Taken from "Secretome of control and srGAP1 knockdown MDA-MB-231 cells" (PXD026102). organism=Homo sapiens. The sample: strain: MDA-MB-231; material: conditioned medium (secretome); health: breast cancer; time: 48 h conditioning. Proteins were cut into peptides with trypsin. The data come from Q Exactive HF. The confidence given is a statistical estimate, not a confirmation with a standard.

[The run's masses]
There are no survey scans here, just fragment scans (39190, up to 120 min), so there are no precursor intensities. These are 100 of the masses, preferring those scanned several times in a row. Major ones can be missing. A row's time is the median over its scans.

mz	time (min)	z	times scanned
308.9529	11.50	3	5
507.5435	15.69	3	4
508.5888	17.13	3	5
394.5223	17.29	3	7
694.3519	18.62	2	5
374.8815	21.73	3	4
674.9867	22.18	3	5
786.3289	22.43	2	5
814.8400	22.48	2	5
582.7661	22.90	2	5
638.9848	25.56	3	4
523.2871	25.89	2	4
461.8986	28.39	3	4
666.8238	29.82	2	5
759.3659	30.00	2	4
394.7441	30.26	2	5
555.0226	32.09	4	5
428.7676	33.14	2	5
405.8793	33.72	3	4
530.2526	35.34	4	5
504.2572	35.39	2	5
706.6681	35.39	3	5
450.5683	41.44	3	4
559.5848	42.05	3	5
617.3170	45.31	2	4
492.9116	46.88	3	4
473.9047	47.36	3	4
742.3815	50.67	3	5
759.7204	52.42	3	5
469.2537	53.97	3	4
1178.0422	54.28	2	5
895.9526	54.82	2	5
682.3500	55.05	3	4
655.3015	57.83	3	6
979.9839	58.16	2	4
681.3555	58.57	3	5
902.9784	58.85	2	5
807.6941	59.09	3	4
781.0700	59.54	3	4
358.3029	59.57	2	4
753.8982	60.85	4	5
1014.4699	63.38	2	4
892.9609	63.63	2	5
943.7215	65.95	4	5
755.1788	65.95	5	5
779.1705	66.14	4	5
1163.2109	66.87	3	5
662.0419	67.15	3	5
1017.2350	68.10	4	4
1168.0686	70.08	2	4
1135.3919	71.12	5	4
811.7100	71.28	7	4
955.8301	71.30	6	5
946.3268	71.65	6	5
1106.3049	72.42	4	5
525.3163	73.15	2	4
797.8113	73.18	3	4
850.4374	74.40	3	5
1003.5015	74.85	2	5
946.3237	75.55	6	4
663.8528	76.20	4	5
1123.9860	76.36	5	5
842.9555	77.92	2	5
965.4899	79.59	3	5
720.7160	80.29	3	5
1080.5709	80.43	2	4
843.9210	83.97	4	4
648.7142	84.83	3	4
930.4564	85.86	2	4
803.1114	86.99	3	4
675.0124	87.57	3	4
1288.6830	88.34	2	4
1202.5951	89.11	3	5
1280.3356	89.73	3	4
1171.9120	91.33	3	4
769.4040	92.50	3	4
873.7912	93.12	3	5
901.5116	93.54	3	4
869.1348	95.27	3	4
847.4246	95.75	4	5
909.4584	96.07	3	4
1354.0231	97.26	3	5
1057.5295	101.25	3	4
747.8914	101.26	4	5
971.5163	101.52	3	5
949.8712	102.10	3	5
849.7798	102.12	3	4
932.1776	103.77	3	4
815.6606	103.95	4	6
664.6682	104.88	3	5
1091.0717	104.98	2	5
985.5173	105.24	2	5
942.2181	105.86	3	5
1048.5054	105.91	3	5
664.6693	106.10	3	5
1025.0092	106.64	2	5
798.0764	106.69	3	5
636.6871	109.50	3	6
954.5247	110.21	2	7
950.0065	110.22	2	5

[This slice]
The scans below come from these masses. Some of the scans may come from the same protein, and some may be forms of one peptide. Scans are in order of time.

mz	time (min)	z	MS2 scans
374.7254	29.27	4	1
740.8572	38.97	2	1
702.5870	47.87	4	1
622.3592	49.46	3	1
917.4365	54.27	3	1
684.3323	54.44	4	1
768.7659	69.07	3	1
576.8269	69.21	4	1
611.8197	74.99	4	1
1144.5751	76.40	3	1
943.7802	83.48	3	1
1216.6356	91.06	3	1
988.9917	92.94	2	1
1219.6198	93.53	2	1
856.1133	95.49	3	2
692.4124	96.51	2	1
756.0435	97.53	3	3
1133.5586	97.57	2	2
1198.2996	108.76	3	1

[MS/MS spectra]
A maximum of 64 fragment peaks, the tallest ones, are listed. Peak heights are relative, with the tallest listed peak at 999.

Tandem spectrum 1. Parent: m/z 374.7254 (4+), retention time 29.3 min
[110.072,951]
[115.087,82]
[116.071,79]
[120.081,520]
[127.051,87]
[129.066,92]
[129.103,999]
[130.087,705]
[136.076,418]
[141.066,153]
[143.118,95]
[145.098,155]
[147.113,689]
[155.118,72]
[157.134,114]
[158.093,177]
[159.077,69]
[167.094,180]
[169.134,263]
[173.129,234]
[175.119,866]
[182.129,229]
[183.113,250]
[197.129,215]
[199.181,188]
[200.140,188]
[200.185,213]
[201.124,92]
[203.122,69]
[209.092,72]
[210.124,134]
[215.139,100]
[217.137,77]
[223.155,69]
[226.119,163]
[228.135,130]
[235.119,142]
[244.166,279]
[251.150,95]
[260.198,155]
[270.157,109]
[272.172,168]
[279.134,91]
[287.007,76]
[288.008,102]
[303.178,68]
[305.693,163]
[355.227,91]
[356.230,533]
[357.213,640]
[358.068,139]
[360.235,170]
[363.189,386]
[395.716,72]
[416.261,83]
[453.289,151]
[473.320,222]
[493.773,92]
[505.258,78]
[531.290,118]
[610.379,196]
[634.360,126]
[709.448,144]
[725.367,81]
Marked peaks:
175.119 → y1 +R
360.235 → y3 +GK
473.320 → y4 +I
610.379 → y5 +H
305.693 → y5²⁺
709.448 → y6 +V
355.227 → y6²⁺
453.289 → y8²⁺ +PV
158.093 → y1-NH3
157.134 → a2
110.072 → immonium H
136.076 → immonium Y
Best hit: LADKYPVVHIGKR, 0.99

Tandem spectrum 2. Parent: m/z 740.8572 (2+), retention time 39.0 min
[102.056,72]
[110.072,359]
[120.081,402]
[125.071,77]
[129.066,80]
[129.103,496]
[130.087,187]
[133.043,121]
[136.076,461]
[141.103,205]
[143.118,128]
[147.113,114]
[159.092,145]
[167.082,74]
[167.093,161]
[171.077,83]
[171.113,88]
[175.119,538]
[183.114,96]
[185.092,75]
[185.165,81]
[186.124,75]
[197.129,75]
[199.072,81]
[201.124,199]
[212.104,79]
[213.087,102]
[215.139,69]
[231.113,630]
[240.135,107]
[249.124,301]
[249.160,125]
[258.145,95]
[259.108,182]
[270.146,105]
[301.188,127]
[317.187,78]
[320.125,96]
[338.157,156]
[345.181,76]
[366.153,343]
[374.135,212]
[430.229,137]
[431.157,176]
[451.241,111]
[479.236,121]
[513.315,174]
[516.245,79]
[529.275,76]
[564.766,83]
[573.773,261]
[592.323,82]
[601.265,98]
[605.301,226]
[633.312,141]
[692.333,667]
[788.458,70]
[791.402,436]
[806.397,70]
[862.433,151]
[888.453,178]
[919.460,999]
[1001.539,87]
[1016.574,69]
Marked peaks:
175.119 → y1 +R
605.301 → y7
692.333 → y8 +S
791.402 → y9 +V
862.433 → y10 +A
919.460 → y11 +G
338.157 → y8-NH3²⁺
259.108 → b2-H2O
374.135 → b3-H2O
431.157 → b4-H2O
601.265 → b6-H2O
102.056 → a1
249.124 → a2
240.135 → internal-AVS-H2O
258.145 → internal-AVS
320.125 → internal-FDG
120.081 → immonium F
Best hit: EFDGIGAVSGGGATSR, 0.90

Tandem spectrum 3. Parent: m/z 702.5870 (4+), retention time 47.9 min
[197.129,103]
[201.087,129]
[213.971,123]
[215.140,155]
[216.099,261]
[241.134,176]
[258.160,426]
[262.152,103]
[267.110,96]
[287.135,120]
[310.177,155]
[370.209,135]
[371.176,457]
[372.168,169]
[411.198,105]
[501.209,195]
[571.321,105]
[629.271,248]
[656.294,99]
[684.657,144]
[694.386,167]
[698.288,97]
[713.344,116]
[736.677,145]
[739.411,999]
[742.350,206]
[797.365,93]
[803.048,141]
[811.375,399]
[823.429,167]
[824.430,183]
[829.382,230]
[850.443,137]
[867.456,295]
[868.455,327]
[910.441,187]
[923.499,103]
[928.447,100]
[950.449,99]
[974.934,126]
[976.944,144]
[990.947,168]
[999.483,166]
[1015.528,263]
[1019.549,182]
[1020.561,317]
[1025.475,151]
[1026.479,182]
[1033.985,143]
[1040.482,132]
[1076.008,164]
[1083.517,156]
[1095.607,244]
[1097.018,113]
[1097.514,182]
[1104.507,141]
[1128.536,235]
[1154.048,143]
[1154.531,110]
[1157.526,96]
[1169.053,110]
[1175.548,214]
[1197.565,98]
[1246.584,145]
Marked peaks:
1154.048 → y20²⁺
372.168 → b3 +AYH
501.209 → b4 +E
629.271 → b5 +Q
742.350 → b6 +L
829.382 → b7 +S
928.447 → b8 +V
999.483 → b9 +A
1128.536 → b10 +E
811.375 → b7-H2O
910.441 → b8-H2O
Best hit: AYHEQLSVAEITNAC(+57.02)FE(+57.02)PANQMVK, 0.15 or AYHEQLSVAEITNAC(+57.02)FEPANQM(+57.02)VK, 0.15
The peaks do not settle the modification site.

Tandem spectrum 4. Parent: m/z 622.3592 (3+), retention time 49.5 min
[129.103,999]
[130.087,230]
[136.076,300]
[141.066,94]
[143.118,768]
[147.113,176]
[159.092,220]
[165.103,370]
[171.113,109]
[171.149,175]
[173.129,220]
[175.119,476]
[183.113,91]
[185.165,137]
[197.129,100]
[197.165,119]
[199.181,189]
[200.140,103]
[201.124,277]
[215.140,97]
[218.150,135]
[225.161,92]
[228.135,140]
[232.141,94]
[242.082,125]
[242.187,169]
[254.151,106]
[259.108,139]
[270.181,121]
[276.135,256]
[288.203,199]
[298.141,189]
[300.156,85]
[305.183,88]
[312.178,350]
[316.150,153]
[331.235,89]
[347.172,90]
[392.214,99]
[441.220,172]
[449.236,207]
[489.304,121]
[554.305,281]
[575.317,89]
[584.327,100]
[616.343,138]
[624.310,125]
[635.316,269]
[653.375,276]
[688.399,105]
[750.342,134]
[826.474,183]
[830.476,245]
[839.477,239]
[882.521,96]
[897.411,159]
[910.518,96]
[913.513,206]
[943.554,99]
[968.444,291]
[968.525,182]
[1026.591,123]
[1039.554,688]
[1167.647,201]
Marked peaks:
175.119 → y1 +R
312.178 → y2 +H
441.220 → y3 +E
554.305 → y4 +L
653.375 → y5 +V
839.477 → y7 +SV
968.525 → y8 +E
1039.554 → y9 +A
1167.647 → y10 +K
584.327 → y10²⁺
171.113 → b2 +GL
270.181 → b3 +V
1026.591 → b10
575.317 → y10-H2O²⁺
143.118 → a2
242.187 → a3
298.141 → internal-VTD-H2O
316.150 → internal-VTD
Best hit: GLVVTDLKAESVVLEHR, 0.99
Likely interfering peptide: FQAFDWGSSAK, charge 2, m/z 622.29; its peaks: y1 147.113, y2 218.150, b2 276.135, y3 305.183, b3 347.172, y4 392.214, y5 449.236, y6 635.316, y7 750.342, y8 897.411, y9 968.444

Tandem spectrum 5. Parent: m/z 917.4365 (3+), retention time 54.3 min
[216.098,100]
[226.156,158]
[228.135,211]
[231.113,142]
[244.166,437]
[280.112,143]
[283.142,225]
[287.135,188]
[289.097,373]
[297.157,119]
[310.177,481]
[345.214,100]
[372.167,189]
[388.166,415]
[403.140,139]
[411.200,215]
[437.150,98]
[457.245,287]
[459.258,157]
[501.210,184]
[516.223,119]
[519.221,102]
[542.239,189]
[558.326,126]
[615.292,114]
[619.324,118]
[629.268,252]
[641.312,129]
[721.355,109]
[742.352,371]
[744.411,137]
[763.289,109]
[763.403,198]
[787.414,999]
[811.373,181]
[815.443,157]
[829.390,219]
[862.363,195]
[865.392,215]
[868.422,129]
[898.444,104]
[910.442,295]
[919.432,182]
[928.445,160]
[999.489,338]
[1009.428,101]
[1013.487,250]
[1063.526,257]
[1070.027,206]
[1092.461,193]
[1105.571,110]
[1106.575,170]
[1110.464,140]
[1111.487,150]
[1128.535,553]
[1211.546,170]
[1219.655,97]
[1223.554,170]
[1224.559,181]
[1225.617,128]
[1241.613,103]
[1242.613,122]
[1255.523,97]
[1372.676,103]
Marked peaks:
619.324 → y5
787.414 → y7 +PA
1063.526 → y9 +FE
1223.554 → y10 +C(+57.02)
372.167 → b3 +AYH
501.210 → b4 +E
629.268 → b5 +Q
742.352 → b6 +L
829.390 → b7 +S
928.445 → b8 +V
999.489 → b9 +A
1128.535 → b10 +E
1241.613 → b11 +I
898.444 → y8-H2O
811.373 → b7-H2O
910.442 → b8-H2O
283.142 → internal-PAN
287.135 → internal-TNA
411.200 → internal-PANQ
437.150 → internal-C(+57.02)FE
542.239 → internal-PANQM
641.312 → internal-PANQMV
1224.559 → y10 M+1
1242.613 → b11 M+1
Best hit: AYHEQLSVAEITNAC(+57.02)FEPANQMVK, 0.99

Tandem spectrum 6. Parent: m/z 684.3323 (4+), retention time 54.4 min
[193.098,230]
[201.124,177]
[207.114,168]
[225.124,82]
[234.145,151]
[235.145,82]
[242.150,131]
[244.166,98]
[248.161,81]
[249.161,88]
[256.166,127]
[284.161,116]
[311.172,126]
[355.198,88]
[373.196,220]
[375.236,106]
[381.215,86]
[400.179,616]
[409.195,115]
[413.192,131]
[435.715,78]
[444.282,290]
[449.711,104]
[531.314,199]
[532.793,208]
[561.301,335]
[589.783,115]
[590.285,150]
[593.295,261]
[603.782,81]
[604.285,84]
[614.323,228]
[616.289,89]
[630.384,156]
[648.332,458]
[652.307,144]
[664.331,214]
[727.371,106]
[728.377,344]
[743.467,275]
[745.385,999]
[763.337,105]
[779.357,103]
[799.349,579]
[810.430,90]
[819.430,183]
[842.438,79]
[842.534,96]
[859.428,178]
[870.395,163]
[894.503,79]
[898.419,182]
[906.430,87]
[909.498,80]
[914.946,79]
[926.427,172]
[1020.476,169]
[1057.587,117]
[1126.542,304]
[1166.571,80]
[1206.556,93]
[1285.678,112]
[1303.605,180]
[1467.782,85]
Marked peaks:
248.161 → y2 +TK
906.430 → y8
1020.476 → y9 +N
1206.556 → y10 +W
603.782 → y10²⁺
1303.605 → y11 +P
652.307 → y11²⁺
409.195 → b3 +DRH
799.349 → b7
400.179 → b7²⁺
898.419 → b8 +V
449.711 → b8²⁺
914.946 → b16²⁺
664.331 → y6-H2O
413.192 → internal-HFAG
604.285 → y10²⁺ M+1
Best hit: DRHFAGDVLGYVTPWNSHGYDVTK, 0.90

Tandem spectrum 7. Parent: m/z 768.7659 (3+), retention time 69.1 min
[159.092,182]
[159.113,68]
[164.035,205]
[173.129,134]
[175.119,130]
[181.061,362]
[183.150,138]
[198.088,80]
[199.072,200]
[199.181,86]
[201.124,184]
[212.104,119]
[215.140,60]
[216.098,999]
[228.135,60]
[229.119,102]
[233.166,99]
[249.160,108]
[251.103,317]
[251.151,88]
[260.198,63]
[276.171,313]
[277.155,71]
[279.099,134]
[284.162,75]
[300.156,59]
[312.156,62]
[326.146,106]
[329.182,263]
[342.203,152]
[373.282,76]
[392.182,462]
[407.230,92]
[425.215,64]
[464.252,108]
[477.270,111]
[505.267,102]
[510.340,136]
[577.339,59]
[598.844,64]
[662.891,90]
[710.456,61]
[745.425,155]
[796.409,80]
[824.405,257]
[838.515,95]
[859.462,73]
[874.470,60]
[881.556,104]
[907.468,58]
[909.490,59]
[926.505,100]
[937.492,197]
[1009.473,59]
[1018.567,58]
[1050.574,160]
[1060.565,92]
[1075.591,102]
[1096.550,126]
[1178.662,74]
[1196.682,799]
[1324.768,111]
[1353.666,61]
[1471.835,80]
Marked peaks:
260.198 → y2 +LK
373.282 → y3 +I
510.340 → y4 +H
710.456 → y6 +SL
838.515 → y8 +GA
1196.682 → y11 +PNF
598.844 → y11²⁺
1324.768 → y12 +K
662.891 → y12²⁺
1471.835 → y13 +F
216.098 → b2 +SQ
329.182 → b3 +I
1178.662 → y11-H2O
198.088 → b2-H2O
199.072 → b2-NH3
312.156 → b3-NH3
342.203 → internal-ILD
392.182 → internal-LDY
505.267 → internal-ILDY
Best hit: SQILDYLFKPNFGASLHILK, 0.99

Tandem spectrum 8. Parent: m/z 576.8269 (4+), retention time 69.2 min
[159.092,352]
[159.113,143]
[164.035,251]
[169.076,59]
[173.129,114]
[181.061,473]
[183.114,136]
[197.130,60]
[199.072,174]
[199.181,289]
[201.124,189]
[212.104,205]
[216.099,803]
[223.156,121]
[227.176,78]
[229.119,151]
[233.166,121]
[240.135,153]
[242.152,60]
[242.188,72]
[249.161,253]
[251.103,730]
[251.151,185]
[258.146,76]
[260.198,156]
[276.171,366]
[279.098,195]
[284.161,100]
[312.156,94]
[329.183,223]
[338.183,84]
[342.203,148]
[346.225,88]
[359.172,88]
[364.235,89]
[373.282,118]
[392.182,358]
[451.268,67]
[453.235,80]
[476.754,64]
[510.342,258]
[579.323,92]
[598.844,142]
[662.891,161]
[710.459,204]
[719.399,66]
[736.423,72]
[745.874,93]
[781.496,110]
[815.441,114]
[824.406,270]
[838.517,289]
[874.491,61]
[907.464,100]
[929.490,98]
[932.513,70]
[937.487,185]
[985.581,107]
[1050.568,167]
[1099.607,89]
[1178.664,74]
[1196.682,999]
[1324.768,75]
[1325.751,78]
The same neutral mass as scan 7, in a different charge state and at about the same time. Shared peaks include that scan's y3, y4, y6, y8, y11, y11²⁺, y12 and y12²⁺.
Marked peaks:
260.198 → y2 +LK
373.282 → y3 +I
510.342 → y4 +H
710.459 → y6 +SL
781.496 → y7 +A
838.517 → y8 +G
985.581 → y9 +F
1196.682 → y11 +PN
598.844 → y11²⁺
1324.768 → y12 +K
662.891 → y12²⁺
736.423 → y13²⁺ +F
216.099 → b2 +SQ
329.183 → b3 +I
242.188 → y2-H2O
1178.664 → y11-H2O
199.072 → b2-NH3
312.156 → b3-NH3
338.183 → internal-SLH
342.203 → internal-ILD
359.172 → internal-PNF
364.235 → internal-LHI
392.182 → internal-LDY
451.268 → internal-SLHI
Best hit: SQILDYLFKPNFGASLHILK, 0.99

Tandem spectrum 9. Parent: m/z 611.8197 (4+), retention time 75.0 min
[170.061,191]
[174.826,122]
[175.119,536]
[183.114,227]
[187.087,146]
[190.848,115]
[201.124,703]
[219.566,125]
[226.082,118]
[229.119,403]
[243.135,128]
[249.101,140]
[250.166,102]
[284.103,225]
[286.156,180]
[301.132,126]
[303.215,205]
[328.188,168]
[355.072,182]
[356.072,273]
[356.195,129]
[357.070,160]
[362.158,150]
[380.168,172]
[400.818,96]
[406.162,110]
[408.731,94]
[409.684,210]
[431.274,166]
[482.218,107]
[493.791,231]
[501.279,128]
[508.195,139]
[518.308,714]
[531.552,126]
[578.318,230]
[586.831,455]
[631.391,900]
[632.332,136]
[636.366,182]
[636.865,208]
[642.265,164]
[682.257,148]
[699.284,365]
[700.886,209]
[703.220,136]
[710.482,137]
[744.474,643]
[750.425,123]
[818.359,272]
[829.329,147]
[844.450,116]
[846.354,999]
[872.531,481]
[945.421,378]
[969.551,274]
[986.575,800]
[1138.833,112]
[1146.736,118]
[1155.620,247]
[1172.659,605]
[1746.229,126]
Marked peaks:
175.119 → y1 +R
303.215 → y2 +K
431.274 → y3 +Q
518.308 → y4 +S
631.391 → y5 +L
744.474 → y6 +L
872.531 → y7 +Q
986.575 → y8 +N
493.791 → y8²⁺
1172.659 → y9 +W
586.831 → y9²⁺
636.366 → y10²⁺ +V
700.886 → y11²⁺ +E
750.425 → y12²⁺ +V
380.168 → b3 +NQH
642.265 → b5 +FD
699.284 → b6 +G
846.354 → b7 +F
945.421 → b8 +V
501.279 → y4-NH3
969.551 → y8-NH3
1155.620 → y9-NH3
578.318 → y9-NH3²⁺
226.082 → b2-NH3
362.158 → b3-H2O
682.257 → b6-NH3
829.329 → b7-NH3
818.359 → a7
183.114 → internal-LS-H2O
201.124 → internal-LS
229.119 → internal-VE
286.156 → internal-VW
301.132 → internal-WN
328.188 → internal-VVE
356.195 → internal-NQL
636.865 → y10²⁺ M+1
Best hit: NQHFDGFVVEVWNQLLSQKR, 0.99

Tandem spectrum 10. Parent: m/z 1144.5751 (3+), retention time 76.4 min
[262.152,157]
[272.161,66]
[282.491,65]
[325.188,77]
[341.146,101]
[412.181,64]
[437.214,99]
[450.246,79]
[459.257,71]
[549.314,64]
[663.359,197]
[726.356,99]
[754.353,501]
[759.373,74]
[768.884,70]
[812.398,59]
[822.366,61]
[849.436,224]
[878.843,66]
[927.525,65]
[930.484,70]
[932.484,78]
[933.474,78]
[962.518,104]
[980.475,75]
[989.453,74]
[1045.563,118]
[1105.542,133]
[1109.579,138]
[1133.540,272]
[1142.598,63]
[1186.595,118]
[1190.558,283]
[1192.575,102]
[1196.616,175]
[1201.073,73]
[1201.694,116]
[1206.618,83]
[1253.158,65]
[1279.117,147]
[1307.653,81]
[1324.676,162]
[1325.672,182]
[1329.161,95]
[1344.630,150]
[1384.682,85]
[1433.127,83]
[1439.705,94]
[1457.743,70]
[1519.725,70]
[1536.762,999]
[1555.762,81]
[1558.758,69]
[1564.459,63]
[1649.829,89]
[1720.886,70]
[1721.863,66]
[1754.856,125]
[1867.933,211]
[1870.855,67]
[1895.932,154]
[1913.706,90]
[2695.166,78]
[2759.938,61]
Marked peaks:
450.246 → y3 +FQR
549.314 → y4 +V
663.359 → y5 +N
849.436 → y6 +W
962.518 → y7 +L
1109.579 → y8 +F
1196.616 → y9 +S
1324.676 → y10 +Q
1439.705 → y11 +D
1536.762 → y12 +P
768.884 → y12²⁺
1649.829 → y13 +L
1720.886 → y14 +A
754.353 → b6
1133.540 → b11
1190.558 → b12 +G
1344.630 → b14 +PG
1895.932 → b21
1307.653 → y10-NH3
1519.725 → y12-NH3
726.356 → a6
1105.542 → a11
1867.933 → a21
341.146 → internal-PDQ
437.214 → internal-PGPGAG
1325.672 → y10 M+1
Best hit: (+42.01)-AAYSYRPGPGAGPGPAAGAALPDQSFLWNVFQR, 0.99

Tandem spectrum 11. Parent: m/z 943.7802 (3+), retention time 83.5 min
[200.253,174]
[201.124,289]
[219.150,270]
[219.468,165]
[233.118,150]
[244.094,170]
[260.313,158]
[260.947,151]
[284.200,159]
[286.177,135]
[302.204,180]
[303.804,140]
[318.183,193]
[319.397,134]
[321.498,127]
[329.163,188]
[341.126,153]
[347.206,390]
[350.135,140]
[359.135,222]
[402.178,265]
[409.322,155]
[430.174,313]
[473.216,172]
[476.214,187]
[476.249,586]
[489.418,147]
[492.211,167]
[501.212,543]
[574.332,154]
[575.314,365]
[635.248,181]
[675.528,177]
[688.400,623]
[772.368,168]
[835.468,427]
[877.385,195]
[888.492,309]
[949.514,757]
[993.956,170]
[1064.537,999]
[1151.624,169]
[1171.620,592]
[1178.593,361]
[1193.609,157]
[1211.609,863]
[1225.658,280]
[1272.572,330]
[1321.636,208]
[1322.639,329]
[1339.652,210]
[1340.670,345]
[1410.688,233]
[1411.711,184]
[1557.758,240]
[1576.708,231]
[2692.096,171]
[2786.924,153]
Marked peaks:
347.206 → y3 +ATR
476.249 → y4 +E
575.314 → y5 +V
688.400 → y6 +L
835.468 → y7 +F
949.514 → y8 +N
1064.537 → y9 +D
1211.609 → y10 +F
1339.652 → y11 +Q
1410.688 → y12 +A
1557.758 → y13 +F
359.135 → b3 +N(+0.98)GW
430.174 → b4 +A
501.212 → b5 +A
772.368 → b8 +IGT
1272.572 → b12
1193.609 → y10-H2O
1321.636 → y11-H2O
1322.639 → y11-NH3
341.126 → b3-H2O
402.178 → a4
473.216 → a5
329.163 → internal-WAA
476.214 → internal-EFAQ
Best hit: N(+0.98)GWAAIGTHSFEFAQFDNFLVEATR, 0.95

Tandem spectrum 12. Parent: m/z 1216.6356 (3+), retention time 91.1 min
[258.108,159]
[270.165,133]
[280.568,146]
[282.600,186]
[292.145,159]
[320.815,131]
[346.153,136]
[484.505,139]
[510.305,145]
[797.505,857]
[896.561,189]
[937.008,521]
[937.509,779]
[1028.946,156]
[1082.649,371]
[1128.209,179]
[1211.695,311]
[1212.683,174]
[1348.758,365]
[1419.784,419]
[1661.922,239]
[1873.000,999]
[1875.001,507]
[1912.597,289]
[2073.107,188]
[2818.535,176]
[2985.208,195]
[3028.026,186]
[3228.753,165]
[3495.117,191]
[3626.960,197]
Marked peaks:
797.505 → y6
896.561 → y7 +V
1082.649 → y8 +W
1211.695 → y9 +E
1348.758 → y10 +H
1419.784 → y11 +A
1873.000 → y15
937.008 → y15²⁺
2073.107 → y17 +SI
258.108 → internal-QE
510.305 → internal-PLWL
937.509 → y15²⁺ M+1
Best hit: ELLSEASFQEALQESIPDIQAHEWVPLWLLR, 0.90

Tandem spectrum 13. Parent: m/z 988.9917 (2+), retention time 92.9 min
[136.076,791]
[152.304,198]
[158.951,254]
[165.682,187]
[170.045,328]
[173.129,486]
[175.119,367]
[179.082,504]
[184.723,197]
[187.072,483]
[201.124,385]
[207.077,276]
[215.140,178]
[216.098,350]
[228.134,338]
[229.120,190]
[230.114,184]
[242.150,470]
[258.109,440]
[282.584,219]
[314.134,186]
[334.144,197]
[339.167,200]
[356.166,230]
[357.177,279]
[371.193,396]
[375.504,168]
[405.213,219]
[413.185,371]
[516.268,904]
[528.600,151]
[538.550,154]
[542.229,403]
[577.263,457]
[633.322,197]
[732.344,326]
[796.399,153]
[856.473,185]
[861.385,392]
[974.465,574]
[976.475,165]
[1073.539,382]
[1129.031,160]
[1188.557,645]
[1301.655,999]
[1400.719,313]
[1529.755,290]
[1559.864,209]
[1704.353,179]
Marked peaks: -
Best hit: unassigned

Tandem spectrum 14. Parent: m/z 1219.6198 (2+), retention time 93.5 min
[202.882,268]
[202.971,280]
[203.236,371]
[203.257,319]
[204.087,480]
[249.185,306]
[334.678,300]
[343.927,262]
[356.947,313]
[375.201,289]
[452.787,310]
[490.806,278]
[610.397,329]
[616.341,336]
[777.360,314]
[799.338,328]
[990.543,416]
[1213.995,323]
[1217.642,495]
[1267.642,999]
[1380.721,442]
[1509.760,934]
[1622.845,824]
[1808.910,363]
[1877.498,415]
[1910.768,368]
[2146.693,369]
Marked peaks:
375.201 → y3 +AER
616.341 → y5 +QL
990.543 → y8 +FVQ
1267.642 → y10 +YN
1380.721 → y11 +I
1509.760 → y12 +E
1622.845 → y13 +I
1808.910 → y14 +W
799.338 → b8-NH3
Best hit: SGSVANNWIEIYNFVQQLAER, 0.90

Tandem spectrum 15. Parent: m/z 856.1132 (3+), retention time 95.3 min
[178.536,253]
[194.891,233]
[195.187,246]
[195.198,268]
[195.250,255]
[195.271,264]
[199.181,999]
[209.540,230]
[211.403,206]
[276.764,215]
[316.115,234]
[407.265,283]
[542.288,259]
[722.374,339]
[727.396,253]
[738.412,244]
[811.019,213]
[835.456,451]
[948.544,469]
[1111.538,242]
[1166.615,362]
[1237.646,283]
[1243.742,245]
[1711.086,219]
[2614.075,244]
Marked peaks:
407.265 → y3 +LFK
722.374 → y6 +DAE
835.456 → y7 +L
948.544 → y8 +L
1166.615 → y10 +SM
1237.646 → y11 +A
727.396 → b7
1111.538 → b10-H2O
199.181 → a2
316.115 → internal-DAE
Best hit: IIASDNLWESISASMLLDAELFK, 0.90

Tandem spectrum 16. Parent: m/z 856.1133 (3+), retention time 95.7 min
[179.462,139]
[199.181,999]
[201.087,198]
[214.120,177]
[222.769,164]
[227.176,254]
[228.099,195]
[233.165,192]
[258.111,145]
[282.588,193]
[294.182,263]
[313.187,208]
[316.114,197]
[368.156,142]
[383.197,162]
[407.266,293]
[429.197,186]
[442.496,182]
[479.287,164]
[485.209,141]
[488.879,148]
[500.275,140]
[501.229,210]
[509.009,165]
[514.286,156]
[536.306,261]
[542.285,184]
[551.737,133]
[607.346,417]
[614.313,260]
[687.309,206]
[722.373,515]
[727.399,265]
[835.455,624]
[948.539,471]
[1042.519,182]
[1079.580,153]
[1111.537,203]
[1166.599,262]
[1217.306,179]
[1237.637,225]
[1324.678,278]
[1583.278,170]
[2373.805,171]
Same precursor as scan 15 and at about the same time. Recurring here: scan 15's b7, y3, y6, y7, y8, y10 and y11.
Marked peaks:
294.182 → y2 +FK
407.266 → y3 +L
536.306 → y4 +E
607.346 → y5 +A
722.373 → y6 +D
835.455 → y7 +L
948.539 → y8 +L
1079.580 → y9 +M
1166.599 → y10 +S
1237.637 → y11 +A
1324.678 → y12 +S
227.176 → b2 +II
500.275 → b5 +ASD
614.313 → b6 +N
727.399 → b7 +L
1042.519 → b9 +WE
1111.537 → b10-H2O
199.181 → a2
201.087 → internal-AE
316.114 → internal-DAE
429.197 → internal-LDAE
Best hit: IIASDNLWESISASMLLDAELFK, 0.99

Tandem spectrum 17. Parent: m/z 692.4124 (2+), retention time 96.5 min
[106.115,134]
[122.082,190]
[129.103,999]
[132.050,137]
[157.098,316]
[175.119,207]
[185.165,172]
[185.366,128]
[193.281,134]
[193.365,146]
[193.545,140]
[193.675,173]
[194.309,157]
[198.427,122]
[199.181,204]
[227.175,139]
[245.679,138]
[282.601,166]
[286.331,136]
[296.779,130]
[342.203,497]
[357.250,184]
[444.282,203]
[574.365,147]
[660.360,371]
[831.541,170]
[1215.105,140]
Marked peaks: -
Best hit: unknown

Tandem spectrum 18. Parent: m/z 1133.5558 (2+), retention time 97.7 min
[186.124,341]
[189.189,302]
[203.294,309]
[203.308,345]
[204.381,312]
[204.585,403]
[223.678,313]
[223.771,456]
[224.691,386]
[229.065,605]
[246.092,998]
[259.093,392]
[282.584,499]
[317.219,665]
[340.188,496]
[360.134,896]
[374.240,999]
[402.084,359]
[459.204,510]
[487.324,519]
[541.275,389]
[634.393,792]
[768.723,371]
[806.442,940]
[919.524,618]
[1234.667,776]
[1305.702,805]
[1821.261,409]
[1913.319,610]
Marked peaks:
317.219 → y3 +AVK
374.240 → y4 +G
487.324 → y5 +L
634.393 → y6 +F
806.442 → y8 +GD
919.524 → y9 +L
1234.667 → y12 +SEV
1305.702 → y13 +A
246.092 → b2 +NM
360.134 → b3 +N
459.204 → b4 +V
229.065 → b2-NH3
259.093 → internal-EE
Best hit: NMNVEEMLASEVLGDFLGAVK, 0.90

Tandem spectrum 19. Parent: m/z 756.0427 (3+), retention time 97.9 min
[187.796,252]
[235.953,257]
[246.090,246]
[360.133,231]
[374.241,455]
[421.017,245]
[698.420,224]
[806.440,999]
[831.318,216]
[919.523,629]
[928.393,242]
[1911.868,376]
Same neutral mass as scan 18, in a different charge state and at about the same time. The peaks in common include scan 18's b2, b3, y4, y8 and y9.
Marked peaks:
374.241 → y4
806.440 → y8
919.523 → y9 +L
246.090 → b2 +NM
360.133 → b3 +N
Best hit: NMNVEEMLASEVLGDFLGAVK, 0.90

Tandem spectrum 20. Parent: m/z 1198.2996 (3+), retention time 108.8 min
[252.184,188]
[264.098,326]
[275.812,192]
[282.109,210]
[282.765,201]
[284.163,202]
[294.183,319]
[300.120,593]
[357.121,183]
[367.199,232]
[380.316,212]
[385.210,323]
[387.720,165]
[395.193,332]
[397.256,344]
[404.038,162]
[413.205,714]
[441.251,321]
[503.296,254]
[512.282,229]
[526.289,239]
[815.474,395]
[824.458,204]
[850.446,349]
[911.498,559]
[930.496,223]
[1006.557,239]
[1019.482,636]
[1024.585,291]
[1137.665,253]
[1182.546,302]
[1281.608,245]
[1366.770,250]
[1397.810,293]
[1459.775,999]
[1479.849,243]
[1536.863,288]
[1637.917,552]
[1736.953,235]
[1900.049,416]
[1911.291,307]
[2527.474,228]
Marked peaks:
397.256 → y3 +HIK
512.282 → y4 +D
824.458 → y7 +NVV
911.498 → y8 +S
1024.585 → y9 +I
1137.665 → y10 +L
1366.770 → y12 +QT
1479.849 → y13 +L
1536.863 → y14 +G
1637.917 → y15 +T
1900.049 → y17 +YV
1459.775 → y26²⁺
1006.557 → y9-H2O
300.120 → b3-H2O
413.205 → b4-H2O
526.289 → b5-H2O
294.183 → internal-PPV
441.251 → internal-PPVF
Best hit: ETSIIMPPVFTSFQDYVTGLQTLISNVVDHIK, 0.90

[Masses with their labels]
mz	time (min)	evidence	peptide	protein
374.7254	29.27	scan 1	LADKYPVVHIGKR	PLOD2
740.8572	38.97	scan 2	EFDGIGAVSGGGATSR	GALC
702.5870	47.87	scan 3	AYHEQLSVAEITNAC(+57.02)FE(+57.02)PANQMVK (only a guess)	TUBA1B (or a close relative), if the peptide is right
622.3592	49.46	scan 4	GLVVTDLKAESVVLEHR	CHID1
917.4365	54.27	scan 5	AYHEQLSVAEITNAC(+57.02)FEPANQMVK	TUBA1B (or a close relative)
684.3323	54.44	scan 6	DRHFAGDVLGYVTPWNSHGYDVTK	CHID1
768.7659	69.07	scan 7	SQILDYLFKPNFGASLHILK	GALC
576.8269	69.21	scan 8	SQILDYLFKPNFGASLHILK	GALC
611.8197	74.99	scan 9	NQHFDGFVVEVWNQLLSQKR	CHID1
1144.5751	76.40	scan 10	(+42.01)-AAYSYRPGPGAGPGPAAGAALPDQSFLWNVFQR	PDCD6
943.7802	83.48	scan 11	N(+0.98)GWAAIGTHSFEFAQFDNFLVEATR	GALC
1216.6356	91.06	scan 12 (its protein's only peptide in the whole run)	ELLSEASFQEALQESIPDIQAHEWVPLWLLR	GCLM (rests on one peptide)
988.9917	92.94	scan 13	not assigned	-
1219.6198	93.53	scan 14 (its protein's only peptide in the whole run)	SGSVANNWIEIYNFVQQLAER	ANTXR2 (rests on one peptide)
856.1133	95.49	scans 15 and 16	IIASDNLWESISASMLLDAELFK	GALC
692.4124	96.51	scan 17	not assigned	-
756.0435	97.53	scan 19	NMNVEEMLASEVLGDFLGAVK	SGCE
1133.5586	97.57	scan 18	NMNVEEMLASEVLGDFLGAVK	SGCE
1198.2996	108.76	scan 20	ETSIIMPPVFTSFQDYVTGLQTLISNVVDHIK	NAA25

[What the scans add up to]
- Scans 2, 7, 8, 11, 15 and 16: 4 peptides of Galactocerebrosidase (GALC, P54803). These scans cover residues 54-69, 80-99, 223-245 and 661-685 of its 685 residues.
- Scans 4, 6 and 9: 3 peptides of Chitinase domain-containing protein 1 (CHID1, Q9BWS9). These scans cover residues 49-65, 74-97 and 183-202 of its 393 residues.